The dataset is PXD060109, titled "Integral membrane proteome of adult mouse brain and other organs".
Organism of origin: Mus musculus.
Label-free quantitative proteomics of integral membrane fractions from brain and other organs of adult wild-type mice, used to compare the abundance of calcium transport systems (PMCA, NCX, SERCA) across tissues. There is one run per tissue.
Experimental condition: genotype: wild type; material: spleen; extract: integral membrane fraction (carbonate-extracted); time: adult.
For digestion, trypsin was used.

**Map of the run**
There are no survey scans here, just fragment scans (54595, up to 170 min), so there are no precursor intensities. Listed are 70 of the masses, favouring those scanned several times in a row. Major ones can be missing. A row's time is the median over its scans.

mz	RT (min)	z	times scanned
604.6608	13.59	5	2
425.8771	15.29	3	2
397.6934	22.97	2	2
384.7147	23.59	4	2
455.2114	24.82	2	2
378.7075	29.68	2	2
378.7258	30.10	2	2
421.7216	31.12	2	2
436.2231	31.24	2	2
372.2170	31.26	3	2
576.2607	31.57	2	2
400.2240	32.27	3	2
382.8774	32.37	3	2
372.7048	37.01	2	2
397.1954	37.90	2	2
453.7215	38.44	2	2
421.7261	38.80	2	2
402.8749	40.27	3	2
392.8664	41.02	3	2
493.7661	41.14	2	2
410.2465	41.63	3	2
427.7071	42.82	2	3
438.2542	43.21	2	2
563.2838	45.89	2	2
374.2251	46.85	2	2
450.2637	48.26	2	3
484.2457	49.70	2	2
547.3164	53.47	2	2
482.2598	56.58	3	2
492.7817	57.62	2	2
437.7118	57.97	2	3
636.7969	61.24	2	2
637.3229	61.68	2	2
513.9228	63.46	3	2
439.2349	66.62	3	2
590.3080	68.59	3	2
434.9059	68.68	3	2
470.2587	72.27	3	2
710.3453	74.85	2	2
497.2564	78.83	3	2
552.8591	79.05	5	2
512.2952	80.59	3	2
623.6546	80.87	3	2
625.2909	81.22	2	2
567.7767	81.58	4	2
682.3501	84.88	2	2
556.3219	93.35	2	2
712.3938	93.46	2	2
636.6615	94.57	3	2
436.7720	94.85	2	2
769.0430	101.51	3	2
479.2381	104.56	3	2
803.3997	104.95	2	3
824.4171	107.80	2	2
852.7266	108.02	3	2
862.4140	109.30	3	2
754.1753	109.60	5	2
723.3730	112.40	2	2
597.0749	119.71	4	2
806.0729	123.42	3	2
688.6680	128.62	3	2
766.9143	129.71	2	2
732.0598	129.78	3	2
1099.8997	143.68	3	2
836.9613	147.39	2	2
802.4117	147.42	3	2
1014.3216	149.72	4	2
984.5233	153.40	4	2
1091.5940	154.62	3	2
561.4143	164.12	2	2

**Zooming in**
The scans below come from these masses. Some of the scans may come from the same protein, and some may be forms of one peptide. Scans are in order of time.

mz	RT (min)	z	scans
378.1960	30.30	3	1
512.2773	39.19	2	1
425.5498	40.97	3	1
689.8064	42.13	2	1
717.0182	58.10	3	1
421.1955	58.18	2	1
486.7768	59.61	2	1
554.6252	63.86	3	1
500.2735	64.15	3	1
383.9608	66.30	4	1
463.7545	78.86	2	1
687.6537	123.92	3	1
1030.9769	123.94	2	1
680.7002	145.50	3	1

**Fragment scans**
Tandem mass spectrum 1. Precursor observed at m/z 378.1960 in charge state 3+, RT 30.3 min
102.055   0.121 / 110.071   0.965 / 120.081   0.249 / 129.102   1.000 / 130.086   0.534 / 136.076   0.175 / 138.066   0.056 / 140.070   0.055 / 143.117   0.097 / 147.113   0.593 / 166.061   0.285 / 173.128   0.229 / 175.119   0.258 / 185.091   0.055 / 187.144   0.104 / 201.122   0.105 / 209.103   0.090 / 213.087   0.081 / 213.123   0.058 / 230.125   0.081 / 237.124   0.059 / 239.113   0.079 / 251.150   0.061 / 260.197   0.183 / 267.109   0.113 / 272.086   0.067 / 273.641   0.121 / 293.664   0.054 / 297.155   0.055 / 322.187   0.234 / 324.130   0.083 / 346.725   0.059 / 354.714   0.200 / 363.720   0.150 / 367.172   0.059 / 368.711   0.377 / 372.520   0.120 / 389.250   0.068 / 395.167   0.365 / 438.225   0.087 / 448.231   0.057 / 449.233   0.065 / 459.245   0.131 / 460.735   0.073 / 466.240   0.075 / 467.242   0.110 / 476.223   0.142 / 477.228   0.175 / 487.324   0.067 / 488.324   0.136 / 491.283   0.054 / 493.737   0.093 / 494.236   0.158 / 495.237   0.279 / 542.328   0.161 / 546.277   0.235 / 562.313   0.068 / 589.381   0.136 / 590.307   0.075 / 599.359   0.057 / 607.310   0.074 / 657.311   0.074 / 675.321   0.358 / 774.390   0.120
Suggested sequence: KETVESHFR (confident)
Interpreted peaks:
y1 175.119
y2 322.187
y3 459.245
y3^2 230.125
y4 546.277
y4^2 273.641
y5 675.321
y6 774.390
y7^2 438.225
y8-H2O^2 493.737
y8-NH3^2 494.236
b6-NH3 657.311
p-NH3^3 372.520
immonium E 102.055
immonium H 110.071
immonium F 120.081

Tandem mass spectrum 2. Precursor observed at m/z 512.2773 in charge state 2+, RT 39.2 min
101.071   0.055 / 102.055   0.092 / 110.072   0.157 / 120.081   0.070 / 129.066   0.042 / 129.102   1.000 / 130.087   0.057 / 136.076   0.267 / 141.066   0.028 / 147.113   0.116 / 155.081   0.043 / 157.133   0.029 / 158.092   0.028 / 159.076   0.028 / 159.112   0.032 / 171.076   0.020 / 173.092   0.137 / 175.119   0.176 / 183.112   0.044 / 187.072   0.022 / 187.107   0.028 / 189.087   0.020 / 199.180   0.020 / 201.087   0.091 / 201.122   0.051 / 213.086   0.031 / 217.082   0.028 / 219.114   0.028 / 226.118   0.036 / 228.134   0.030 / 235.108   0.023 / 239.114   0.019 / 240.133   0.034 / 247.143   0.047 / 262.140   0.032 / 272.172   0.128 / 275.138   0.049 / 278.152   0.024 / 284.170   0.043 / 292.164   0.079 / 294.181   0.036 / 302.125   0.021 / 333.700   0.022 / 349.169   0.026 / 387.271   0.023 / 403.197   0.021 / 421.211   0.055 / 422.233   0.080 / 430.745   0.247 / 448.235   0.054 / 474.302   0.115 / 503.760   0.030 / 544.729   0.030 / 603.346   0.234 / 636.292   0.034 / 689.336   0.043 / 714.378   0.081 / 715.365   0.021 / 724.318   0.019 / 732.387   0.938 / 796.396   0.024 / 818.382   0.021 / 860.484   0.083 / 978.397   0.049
Suggested sequence: YKEESLVR (confident)
Interpreted peaks:
y1 175.119
y3 387.271
y4 474.302
y5 603.346
y6 732.387
y7 860.484
y7^2 430.745
b2 292.164
b3 421.211
y1-NH3 158.092
y6-H2O 714.378
y6-NH3 715.365
y7-NH3^2 422.233
b2-NH3 275.138
b3-H2O 403.197
p-NH3^2 503.760
internal-SL-H2O 183.112
internal-ES-CO 189.087
internal-SL 201.122
internal-ES 217.082
immonium E 102.055
immonium Y 136.076

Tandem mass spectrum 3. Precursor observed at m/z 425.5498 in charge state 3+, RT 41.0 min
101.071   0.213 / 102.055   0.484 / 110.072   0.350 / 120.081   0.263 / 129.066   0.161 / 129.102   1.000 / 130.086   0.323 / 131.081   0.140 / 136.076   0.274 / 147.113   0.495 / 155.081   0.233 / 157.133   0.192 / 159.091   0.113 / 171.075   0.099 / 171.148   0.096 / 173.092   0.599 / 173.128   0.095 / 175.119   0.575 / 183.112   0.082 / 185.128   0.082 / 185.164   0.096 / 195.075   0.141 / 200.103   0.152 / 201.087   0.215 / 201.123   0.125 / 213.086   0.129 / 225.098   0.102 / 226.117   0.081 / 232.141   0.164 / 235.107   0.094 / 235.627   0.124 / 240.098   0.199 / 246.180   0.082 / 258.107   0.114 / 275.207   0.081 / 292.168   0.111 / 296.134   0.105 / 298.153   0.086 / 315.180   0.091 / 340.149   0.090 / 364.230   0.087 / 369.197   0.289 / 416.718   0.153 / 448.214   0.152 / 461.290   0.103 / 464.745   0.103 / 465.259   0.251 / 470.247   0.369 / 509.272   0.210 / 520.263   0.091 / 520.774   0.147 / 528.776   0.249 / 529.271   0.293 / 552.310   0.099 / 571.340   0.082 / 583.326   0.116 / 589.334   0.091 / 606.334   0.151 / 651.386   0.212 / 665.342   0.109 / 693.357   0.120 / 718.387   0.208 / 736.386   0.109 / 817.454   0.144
Suggested sequence: AEQEVEQWKK (confident)
Interpreted peaks:
y1 147.113
y2 275.207
y3 461.290
y5 718.387
y6 817.454
b2 201.087
y1-H2O 129.102
y1-NH3 130.086
y7-H2O^2 464.745
y8-H2O^2 528.776
y8-NH3^2 529.271
a2 173.092
immonium Q 101.071
immonium E 102.055
immonium W 159.091

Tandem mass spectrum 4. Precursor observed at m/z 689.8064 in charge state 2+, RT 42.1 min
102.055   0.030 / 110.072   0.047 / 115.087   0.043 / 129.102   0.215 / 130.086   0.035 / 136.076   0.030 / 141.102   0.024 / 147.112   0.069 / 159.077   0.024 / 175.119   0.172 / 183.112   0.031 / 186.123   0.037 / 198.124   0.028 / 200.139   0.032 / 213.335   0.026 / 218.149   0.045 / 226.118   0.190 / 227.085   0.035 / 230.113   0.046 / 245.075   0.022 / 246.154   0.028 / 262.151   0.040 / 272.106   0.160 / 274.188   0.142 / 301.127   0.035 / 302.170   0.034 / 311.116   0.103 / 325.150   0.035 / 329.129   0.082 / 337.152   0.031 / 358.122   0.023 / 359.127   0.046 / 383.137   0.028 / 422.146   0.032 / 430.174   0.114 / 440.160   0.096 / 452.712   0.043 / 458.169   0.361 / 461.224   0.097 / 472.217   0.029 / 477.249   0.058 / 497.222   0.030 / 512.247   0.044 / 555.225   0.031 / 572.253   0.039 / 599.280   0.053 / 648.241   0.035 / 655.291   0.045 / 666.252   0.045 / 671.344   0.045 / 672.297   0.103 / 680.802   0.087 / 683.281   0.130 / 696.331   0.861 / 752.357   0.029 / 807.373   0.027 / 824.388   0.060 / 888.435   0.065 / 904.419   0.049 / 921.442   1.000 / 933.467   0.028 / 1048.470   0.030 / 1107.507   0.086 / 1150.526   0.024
Suggested sequence: C[Pyro-carbamidomethyl]KGEPQPSSYSR (leaning)
Interpreted peaks:
y1 175.119
y2 262.151
y4 512.247
y5 599.280
y6 696.331
y7 824.388
y8 921.442
y8^2 461.224
y10 1107.507
b2 272.106
b3 329.129
b4 458.169
b5 555.225
b6 683.281
y8-NH3 904.419
y8-NH3^2 452.712
b3-H2O 311.116
b4-H2O 440.160
b6-NH3 666.252
a4 430.174
a6 655.291
p-H2O^2 680.802
internal-KG 186.123
internal-PQ-CO 198.124
internal-PQ 226.118
immonium E 102.055
immonium Y 136.076

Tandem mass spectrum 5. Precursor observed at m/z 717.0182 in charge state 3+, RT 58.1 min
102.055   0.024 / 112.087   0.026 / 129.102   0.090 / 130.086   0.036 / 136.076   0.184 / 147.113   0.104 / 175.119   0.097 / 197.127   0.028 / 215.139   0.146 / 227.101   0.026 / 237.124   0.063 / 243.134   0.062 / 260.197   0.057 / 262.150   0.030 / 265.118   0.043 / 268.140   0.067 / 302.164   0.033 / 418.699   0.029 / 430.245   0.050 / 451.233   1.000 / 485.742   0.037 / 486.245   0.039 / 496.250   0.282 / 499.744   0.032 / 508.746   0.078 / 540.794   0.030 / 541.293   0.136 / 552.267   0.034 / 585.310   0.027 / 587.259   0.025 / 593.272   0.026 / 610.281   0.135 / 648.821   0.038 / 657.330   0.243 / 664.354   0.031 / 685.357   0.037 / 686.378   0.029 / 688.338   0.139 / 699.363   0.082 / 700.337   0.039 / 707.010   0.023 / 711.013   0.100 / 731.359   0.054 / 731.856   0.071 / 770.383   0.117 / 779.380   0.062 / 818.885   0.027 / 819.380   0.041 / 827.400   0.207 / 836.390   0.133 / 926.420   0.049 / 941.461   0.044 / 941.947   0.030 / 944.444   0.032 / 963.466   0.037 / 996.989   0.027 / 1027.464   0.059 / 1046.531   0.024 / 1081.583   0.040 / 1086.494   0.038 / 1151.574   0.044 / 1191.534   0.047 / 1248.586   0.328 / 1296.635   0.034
Suggested sequence: unknown

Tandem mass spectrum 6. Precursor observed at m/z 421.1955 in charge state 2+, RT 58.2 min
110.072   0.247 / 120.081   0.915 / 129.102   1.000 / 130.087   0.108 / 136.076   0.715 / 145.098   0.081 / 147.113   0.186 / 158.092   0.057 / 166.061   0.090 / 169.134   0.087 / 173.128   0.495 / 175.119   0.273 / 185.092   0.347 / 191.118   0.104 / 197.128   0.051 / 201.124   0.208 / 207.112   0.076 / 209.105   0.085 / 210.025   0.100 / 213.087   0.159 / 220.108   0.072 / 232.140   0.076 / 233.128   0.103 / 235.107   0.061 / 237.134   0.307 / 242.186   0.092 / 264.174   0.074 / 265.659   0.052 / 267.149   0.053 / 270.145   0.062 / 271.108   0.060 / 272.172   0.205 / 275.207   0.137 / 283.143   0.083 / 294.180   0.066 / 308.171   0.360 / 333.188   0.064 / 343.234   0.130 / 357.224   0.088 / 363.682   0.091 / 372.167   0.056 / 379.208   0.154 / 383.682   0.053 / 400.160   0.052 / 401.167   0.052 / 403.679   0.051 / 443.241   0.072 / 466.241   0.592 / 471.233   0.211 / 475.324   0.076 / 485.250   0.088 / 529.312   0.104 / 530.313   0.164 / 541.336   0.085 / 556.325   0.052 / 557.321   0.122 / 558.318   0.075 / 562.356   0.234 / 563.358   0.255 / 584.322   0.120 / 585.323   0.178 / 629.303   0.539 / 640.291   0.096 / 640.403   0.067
Suggested sequence: DPYSFGR (confident)
Interpreted peaks:
y1 175.119
y2 232.140
y3 379.208
y4 466.241
y5 629.303
y6^2 363.682
b2 213.087
y1-NH3 158.092
a2 185.092
immonium F 120.081
immonium Y 136.076
Looks chimeric with: VHAYIISSLKK (3+, m/z 420.25): y1 147.113, b2 237.134, y2 275.207, b3 308.171, b4 471.233, y4 475.324, y5 562.356, b5 584.322

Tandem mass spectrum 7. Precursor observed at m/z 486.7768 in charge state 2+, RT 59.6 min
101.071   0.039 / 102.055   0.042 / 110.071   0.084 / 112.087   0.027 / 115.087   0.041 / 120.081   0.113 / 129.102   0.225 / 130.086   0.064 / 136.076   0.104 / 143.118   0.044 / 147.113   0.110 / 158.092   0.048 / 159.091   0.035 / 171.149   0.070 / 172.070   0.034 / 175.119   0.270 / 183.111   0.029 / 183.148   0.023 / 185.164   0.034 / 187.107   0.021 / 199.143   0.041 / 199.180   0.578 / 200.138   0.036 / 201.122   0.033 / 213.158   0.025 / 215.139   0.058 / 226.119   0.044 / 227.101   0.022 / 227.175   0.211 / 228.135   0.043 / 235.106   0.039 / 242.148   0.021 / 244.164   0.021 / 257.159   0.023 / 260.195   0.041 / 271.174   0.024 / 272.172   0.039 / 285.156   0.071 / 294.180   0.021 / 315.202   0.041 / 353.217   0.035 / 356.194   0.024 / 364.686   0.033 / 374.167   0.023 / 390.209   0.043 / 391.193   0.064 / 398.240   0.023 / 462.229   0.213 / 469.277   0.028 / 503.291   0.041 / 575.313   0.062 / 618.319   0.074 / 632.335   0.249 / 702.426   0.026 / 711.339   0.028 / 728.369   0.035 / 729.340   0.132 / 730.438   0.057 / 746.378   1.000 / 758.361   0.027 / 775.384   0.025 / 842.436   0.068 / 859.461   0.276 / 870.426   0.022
Suggested sequence: ILNGLASER (confident)
Interpreted peaks:
y1 175.119
y3 391.193
y4 462.229
y5 575.313
y6 632.335
y7 746.378
y8 859.461
b2 227.175
b4 398.240
y1-NH3 158.092
y3-NH3 374.167
y7-H2O 728.369
y7-H2O^2 364.686
y8-NH3 842.436
a2 199.180
internal-NG 172.070
internal-LN-CO 200.138
internal-LN 228.135
internal-GLA 242.148
internal-LNG 285.156
internal-NGLA 356.194
immonium E 102.055
immonium R-NH3 112.087

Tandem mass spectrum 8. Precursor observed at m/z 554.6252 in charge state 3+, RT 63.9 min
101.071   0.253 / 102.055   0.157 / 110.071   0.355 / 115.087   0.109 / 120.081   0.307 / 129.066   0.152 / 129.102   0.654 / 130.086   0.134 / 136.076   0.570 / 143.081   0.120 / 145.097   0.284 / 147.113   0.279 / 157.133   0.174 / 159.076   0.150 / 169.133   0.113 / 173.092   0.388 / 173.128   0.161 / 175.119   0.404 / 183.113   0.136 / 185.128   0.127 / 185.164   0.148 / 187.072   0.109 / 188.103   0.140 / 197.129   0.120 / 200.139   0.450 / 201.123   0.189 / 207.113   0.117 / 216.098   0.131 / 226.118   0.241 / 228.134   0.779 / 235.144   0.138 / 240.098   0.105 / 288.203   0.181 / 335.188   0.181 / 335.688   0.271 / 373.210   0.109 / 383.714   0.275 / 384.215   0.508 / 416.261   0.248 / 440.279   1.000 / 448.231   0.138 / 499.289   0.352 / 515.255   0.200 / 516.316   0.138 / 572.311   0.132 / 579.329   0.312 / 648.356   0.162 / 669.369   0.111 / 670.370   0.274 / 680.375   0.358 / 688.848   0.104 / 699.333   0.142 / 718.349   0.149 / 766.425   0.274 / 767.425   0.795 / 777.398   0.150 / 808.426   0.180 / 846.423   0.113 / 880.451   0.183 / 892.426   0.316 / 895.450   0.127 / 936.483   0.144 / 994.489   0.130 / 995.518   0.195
Suggested sequence: TALSPQQQQTYGAIR (confident)
Interpreted peaks:
y1 175.119
y2 288.203
y4 416.261
y5 579.329
y6 680.375
y7 808.426
y8 936.483
y12^2 688.848
b2 173.092
b4 373.210
a2 145.097
immonium Q 101.071
immonium Y 136.076

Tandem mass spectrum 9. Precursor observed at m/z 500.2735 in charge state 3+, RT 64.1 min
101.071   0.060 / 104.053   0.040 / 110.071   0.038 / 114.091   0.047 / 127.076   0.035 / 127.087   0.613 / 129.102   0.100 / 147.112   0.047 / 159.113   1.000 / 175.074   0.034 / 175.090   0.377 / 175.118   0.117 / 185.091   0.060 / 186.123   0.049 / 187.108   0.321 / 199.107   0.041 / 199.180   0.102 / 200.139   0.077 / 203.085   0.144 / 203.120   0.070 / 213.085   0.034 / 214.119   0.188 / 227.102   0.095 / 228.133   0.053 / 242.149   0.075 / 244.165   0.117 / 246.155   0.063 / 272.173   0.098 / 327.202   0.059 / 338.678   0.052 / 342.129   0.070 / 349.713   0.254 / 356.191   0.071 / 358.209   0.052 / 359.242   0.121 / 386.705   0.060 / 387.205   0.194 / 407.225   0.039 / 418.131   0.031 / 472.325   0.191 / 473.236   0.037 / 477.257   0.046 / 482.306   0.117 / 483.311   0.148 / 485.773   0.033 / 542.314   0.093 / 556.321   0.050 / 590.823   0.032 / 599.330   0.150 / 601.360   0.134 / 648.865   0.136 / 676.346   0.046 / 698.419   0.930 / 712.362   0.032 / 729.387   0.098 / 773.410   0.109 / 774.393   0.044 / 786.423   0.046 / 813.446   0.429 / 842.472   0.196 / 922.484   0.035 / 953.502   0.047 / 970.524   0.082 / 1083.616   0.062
Suggested sequence: AMVNLQIQKDNPK (confident)
Interpreted peaks:
y1 147.112
y2 244.165
y3 358.209
y4 473.236
y6 729.387
y7 842.472
y8 970.524
y8^2 485.773
y9 1083.616
y9^2 542.314
y10^2 599.330
y11^2 648.865
b2 203.085
y1-H2O 129.102
y6-NH3 712.362
y6-H2O^2 356.191
y8-NH3 953.502
y8-NH3^2 477.257
y10-NH3^2 590.823
a2 175.090
internal-VNL 327.202
immonium Q 101.071
immonium M 104.053

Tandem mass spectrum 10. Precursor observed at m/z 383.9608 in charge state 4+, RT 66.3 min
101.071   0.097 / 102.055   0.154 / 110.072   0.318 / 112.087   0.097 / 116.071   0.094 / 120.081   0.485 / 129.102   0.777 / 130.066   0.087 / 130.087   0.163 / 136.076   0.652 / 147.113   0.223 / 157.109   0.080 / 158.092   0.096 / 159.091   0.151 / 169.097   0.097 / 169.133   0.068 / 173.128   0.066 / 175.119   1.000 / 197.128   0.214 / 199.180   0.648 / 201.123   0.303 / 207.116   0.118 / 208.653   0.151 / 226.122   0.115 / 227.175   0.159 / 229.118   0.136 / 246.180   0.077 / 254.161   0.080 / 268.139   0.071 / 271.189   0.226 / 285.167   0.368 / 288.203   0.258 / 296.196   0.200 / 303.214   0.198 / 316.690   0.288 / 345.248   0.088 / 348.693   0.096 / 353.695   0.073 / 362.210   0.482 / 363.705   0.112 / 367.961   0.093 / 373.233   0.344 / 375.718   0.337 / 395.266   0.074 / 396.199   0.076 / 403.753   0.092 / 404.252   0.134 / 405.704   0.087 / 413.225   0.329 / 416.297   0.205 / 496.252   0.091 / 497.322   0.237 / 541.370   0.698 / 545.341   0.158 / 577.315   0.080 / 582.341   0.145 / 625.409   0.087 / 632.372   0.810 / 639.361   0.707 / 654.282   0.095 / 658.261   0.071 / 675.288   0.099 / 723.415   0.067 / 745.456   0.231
Suggested sequence: RQQM[Oxidation]DLISELKR (confident)
Interpreted peaks:
y1 175.119
y2 303.214
y3 416.297
y3^2 208.653
y4 545.341
y5 632.372
y5^2 316.690
y6 745.456
y6^2 373.233
b2 285.167
b3 413.225
b3^2 207.116
b5 675.288
y1-H2O 157.109
y1-NH3 158.092
b2-NH3 268.139
b3-NH3 396.199
b5-NH3 658.261
p-CH4SO^4 367.961
immonium Q 101.071
immonium E 102.055
immonium R-NH3 112.087

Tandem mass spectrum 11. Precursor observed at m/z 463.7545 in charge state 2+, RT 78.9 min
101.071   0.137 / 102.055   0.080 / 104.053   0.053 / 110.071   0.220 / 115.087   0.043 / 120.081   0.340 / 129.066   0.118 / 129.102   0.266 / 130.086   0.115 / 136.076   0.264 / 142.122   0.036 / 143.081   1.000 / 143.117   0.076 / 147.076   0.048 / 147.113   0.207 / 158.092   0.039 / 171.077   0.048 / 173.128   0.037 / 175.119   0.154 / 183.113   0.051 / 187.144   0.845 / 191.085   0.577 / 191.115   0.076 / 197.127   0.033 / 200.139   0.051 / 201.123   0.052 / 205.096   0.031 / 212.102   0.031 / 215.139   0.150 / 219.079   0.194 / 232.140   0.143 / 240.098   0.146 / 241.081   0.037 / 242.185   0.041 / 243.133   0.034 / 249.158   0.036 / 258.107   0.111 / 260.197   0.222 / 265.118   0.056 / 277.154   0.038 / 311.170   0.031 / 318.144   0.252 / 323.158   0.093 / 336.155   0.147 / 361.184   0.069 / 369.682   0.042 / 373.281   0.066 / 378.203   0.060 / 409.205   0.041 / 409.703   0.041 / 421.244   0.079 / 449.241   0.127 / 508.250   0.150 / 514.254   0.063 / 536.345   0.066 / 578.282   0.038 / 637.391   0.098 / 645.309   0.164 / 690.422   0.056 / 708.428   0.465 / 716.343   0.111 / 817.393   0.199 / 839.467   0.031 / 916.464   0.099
Suggested sequence: SMATYILK (confident)
Interpreted peaks:
y1 147.113
y2 260.197
y3 373.281
y4 536.345
y5 637.391
y6 708.428
y7 839.467
b2 219.079
y1-H2O 129.102
y1-NH3 130.086
y2-H2O 242.185
y6-H2O 690.422
a2 191.085
internal-ATY-H2O 318.144
internal-ATY 336.155
internal-TYI 378.203
internal-ATYI 449.241
immonium M 104.053
immonium Y 136.076

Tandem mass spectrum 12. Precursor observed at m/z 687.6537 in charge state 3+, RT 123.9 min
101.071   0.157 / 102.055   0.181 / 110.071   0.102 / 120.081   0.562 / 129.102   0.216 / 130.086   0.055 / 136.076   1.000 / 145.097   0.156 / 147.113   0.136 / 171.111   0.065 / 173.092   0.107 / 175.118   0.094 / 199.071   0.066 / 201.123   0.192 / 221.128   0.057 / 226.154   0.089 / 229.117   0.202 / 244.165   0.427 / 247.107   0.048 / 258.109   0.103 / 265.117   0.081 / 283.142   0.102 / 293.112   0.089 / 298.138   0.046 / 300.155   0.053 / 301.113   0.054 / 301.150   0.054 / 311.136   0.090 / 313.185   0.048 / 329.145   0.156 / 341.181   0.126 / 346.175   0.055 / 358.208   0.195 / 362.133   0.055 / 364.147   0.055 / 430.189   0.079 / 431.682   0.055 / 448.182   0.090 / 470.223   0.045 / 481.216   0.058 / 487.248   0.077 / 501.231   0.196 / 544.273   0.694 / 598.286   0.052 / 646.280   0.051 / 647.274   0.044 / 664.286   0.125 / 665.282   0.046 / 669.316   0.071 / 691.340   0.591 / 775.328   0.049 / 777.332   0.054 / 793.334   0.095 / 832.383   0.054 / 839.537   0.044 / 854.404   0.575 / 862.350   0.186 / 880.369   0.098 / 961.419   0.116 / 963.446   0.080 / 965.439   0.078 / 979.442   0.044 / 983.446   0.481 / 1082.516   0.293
Suggested sequence: TAQEAYESVVEYFGENPK (confident)
Interpreted peaks:
y1 147.113
y2 244.165
y3 358.208
y4 487.248
y5 544.273
y6 691.340
y6^2 346.175
y7 854.404
y8 983.446
y9 1082.516
b2 173.092
b3 301.150
b4 430.189
b5 501.231
b6 664.286
b7 793.334
b8 880.369
b9 979.442
y1-H2O 129.102
y1-NH3 130.086
y2-H2O 226.154
y3-NH3 341.181
y4-NH3 470.223
y8-H2O 965.439
b3-H2O 283.142
b6-H2O 646.280
b7-H2O 775.328
b8-H2O 862.350
b9-H2O 961.419
a2 145.097
internal-VE-CO 201.123
internal-VE 229.117
internal-QE 258.109
internal-YE-CO 265.117
internal-YE 293.112
internal-GEN 301.113
internal-YF 311.136
internal-AQE 329.145
internal-EAY 364.147
internal-FGEN 448.182
immonium Q 101.071
immonium E 102.055
immonium F 120.081
immonium Y 136.076

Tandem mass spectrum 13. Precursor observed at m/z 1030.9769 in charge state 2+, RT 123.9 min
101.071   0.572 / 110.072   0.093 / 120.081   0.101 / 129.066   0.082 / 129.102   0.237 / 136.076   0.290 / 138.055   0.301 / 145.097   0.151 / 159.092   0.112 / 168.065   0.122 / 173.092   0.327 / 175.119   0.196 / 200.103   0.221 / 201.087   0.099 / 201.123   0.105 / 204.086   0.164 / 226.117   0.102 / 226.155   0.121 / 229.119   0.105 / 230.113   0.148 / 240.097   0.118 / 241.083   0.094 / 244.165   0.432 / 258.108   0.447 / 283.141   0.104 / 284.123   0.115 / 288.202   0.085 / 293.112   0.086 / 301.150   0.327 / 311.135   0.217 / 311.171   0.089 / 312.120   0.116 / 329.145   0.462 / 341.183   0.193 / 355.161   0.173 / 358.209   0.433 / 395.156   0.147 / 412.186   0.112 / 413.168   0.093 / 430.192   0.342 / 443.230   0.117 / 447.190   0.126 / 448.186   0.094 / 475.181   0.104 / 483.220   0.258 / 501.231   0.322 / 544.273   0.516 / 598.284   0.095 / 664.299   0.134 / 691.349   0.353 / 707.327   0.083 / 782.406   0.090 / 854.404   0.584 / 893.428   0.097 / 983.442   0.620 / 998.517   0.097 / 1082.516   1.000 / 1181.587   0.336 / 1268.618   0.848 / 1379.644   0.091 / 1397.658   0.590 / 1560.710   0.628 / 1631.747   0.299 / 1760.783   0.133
Same neutral mass as scan 12, at another charge and at about the same time. The peaks in common include that scan's b6, y2, y3, y5, y6, y7, y8 and y9.
Suggested sequence: TAQEAYESVVEYFGENPK (confident)
Interpreted peaks:
y2 244.165
y3 358.209
y5 544.273
y6 691.349
y7 854.404
y8 983.442
y9 1082.516
y10 1181.587
y11 1268.618
y12 1397.658
y13 1560.710
y14 1631.747
y15 1760.783
b2 173.092
b3 301.150
b4 430.192
b5 501.231
b6 664.299
y1-H2O 129.102
y2-H2O 226.155
y3-NH3 341.183
y12-H2O 1379.644
b3-H2O 283.141
b3-NH3 284.123
b4-H2O 412.186
b4-NH3 413.168
b5-H2O 483.220
a2 145.097
internal-AQ 200.103
internal-EA 201.087
internal-VE-CO 201.123
internal-VE 229.119
internal-QE-CO 230.113
internal-QE-H2O 240.097
internal-QE 258.108
internal-YE 293.112
internal-AQE-H2O 311.135
internal-AQE 329.145
internal-FGEN 448.186
immonium Q 101.071
immonium F 120.081
immonium Y 136.076

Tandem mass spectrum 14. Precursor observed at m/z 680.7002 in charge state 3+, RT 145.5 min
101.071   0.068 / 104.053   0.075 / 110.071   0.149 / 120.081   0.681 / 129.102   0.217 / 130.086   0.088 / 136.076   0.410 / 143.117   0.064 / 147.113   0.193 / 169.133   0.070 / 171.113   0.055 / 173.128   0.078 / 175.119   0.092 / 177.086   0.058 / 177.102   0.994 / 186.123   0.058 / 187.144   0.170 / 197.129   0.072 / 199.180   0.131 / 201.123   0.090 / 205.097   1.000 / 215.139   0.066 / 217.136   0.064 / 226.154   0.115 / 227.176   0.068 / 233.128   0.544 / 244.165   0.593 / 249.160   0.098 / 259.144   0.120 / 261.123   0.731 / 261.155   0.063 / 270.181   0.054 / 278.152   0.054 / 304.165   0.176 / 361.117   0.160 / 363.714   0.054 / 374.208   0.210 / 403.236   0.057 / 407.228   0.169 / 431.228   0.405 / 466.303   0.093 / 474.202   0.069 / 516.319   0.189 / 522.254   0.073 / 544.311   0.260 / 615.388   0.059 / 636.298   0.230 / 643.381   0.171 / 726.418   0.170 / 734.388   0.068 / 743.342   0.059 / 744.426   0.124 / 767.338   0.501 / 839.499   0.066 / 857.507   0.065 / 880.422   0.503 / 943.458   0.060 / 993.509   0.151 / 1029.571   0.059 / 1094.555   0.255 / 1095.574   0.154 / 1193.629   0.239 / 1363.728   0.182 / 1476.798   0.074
Suggested sequence: GFVPYIGIVTILMNDYPK (confident)
Interpreted peaks:
y1 147.113
y2 244.165
y3 407.228
y4 522.254
y5 636.298
y6 767.338
y7 880.422
y8 993.509
y9 1094.555
y10 1193.629
y12 1363.728
y13 1476.798
b2 205.097
b3 304.165
b7 734.388
y1-H2O 129.102
y1-NH3 130.086
y2-H2O 226.154
b10-H2O 1029.571
a2 177.102
internal-IG-CO 143.117
internal-VP-CO 169.133
internal-IG 171.113
internal-VT-CO 173.128
internal-TI-CO 187.144
internal-VP 197.129
internal-IL-CO 199.180
internal-VT 201.123
internal-TI 215.139
internal-IL 227.176
internal-PY-CO 233.128
internal-PY 261.123
internal-GIV 270.181
internal-MND 361.117
internal-PYI 374.208
internal-PYIG 431.228
internal-LMND 474.202
internal-PYIGI 544.311
internal-PYIGIV 643.381
immonium M 104.053
immonium F 120.081
immonium Y 136.076

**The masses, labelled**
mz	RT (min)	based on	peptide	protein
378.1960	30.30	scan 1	KETVESHFR	Tmem63a
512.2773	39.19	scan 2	YKEESLVR	Tmem63a
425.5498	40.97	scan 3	AEQEVEQWKK	Fmnl1
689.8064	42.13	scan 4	C[Pyro-carbamidomethyl]KGEPQPSSYSR (uncertain)	Tmem63a, if the peptide is right
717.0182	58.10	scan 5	unassigned	-
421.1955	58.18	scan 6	DPYSFGR	Tmem63a
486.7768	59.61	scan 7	ILNGLASER	Tmem63a
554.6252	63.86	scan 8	TALSPQQQQTYGAIR	Tmem63a
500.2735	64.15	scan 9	AMVNLQIQKDNPK	Cisd1
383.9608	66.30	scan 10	RQQM[Oxidation]DLISELKR	Fmnl1
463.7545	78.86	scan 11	SMATYILK	Tmem63a
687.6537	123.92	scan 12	TAQEAYESVVEYFGENPK	Fmnl1
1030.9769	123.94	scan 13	TAQEAYESVVEYFGENPK	Fmnl1
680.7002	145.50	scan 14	GFVPYIGIVTILMNDYPK	Sec11a

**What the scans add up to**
- Scans 1, 2, 6, 7, 8 and 11: 6 peptides of Mechanosensitive cation channel TMEM63A (Tmem63a, Q91YT8). These scans cover residues 173-179, 219-226, 240-248, 357-364 and 755-778 of its 804 residues. Scan 4 may belong here too.
- Scans 3, 10, 12 and 13: 3 peptides of Formin-like protein 1 (Fmnl1, Q9JL26). These scans cover residues 957-974, 995-1004 and 1027-1038 of its 1094 residues.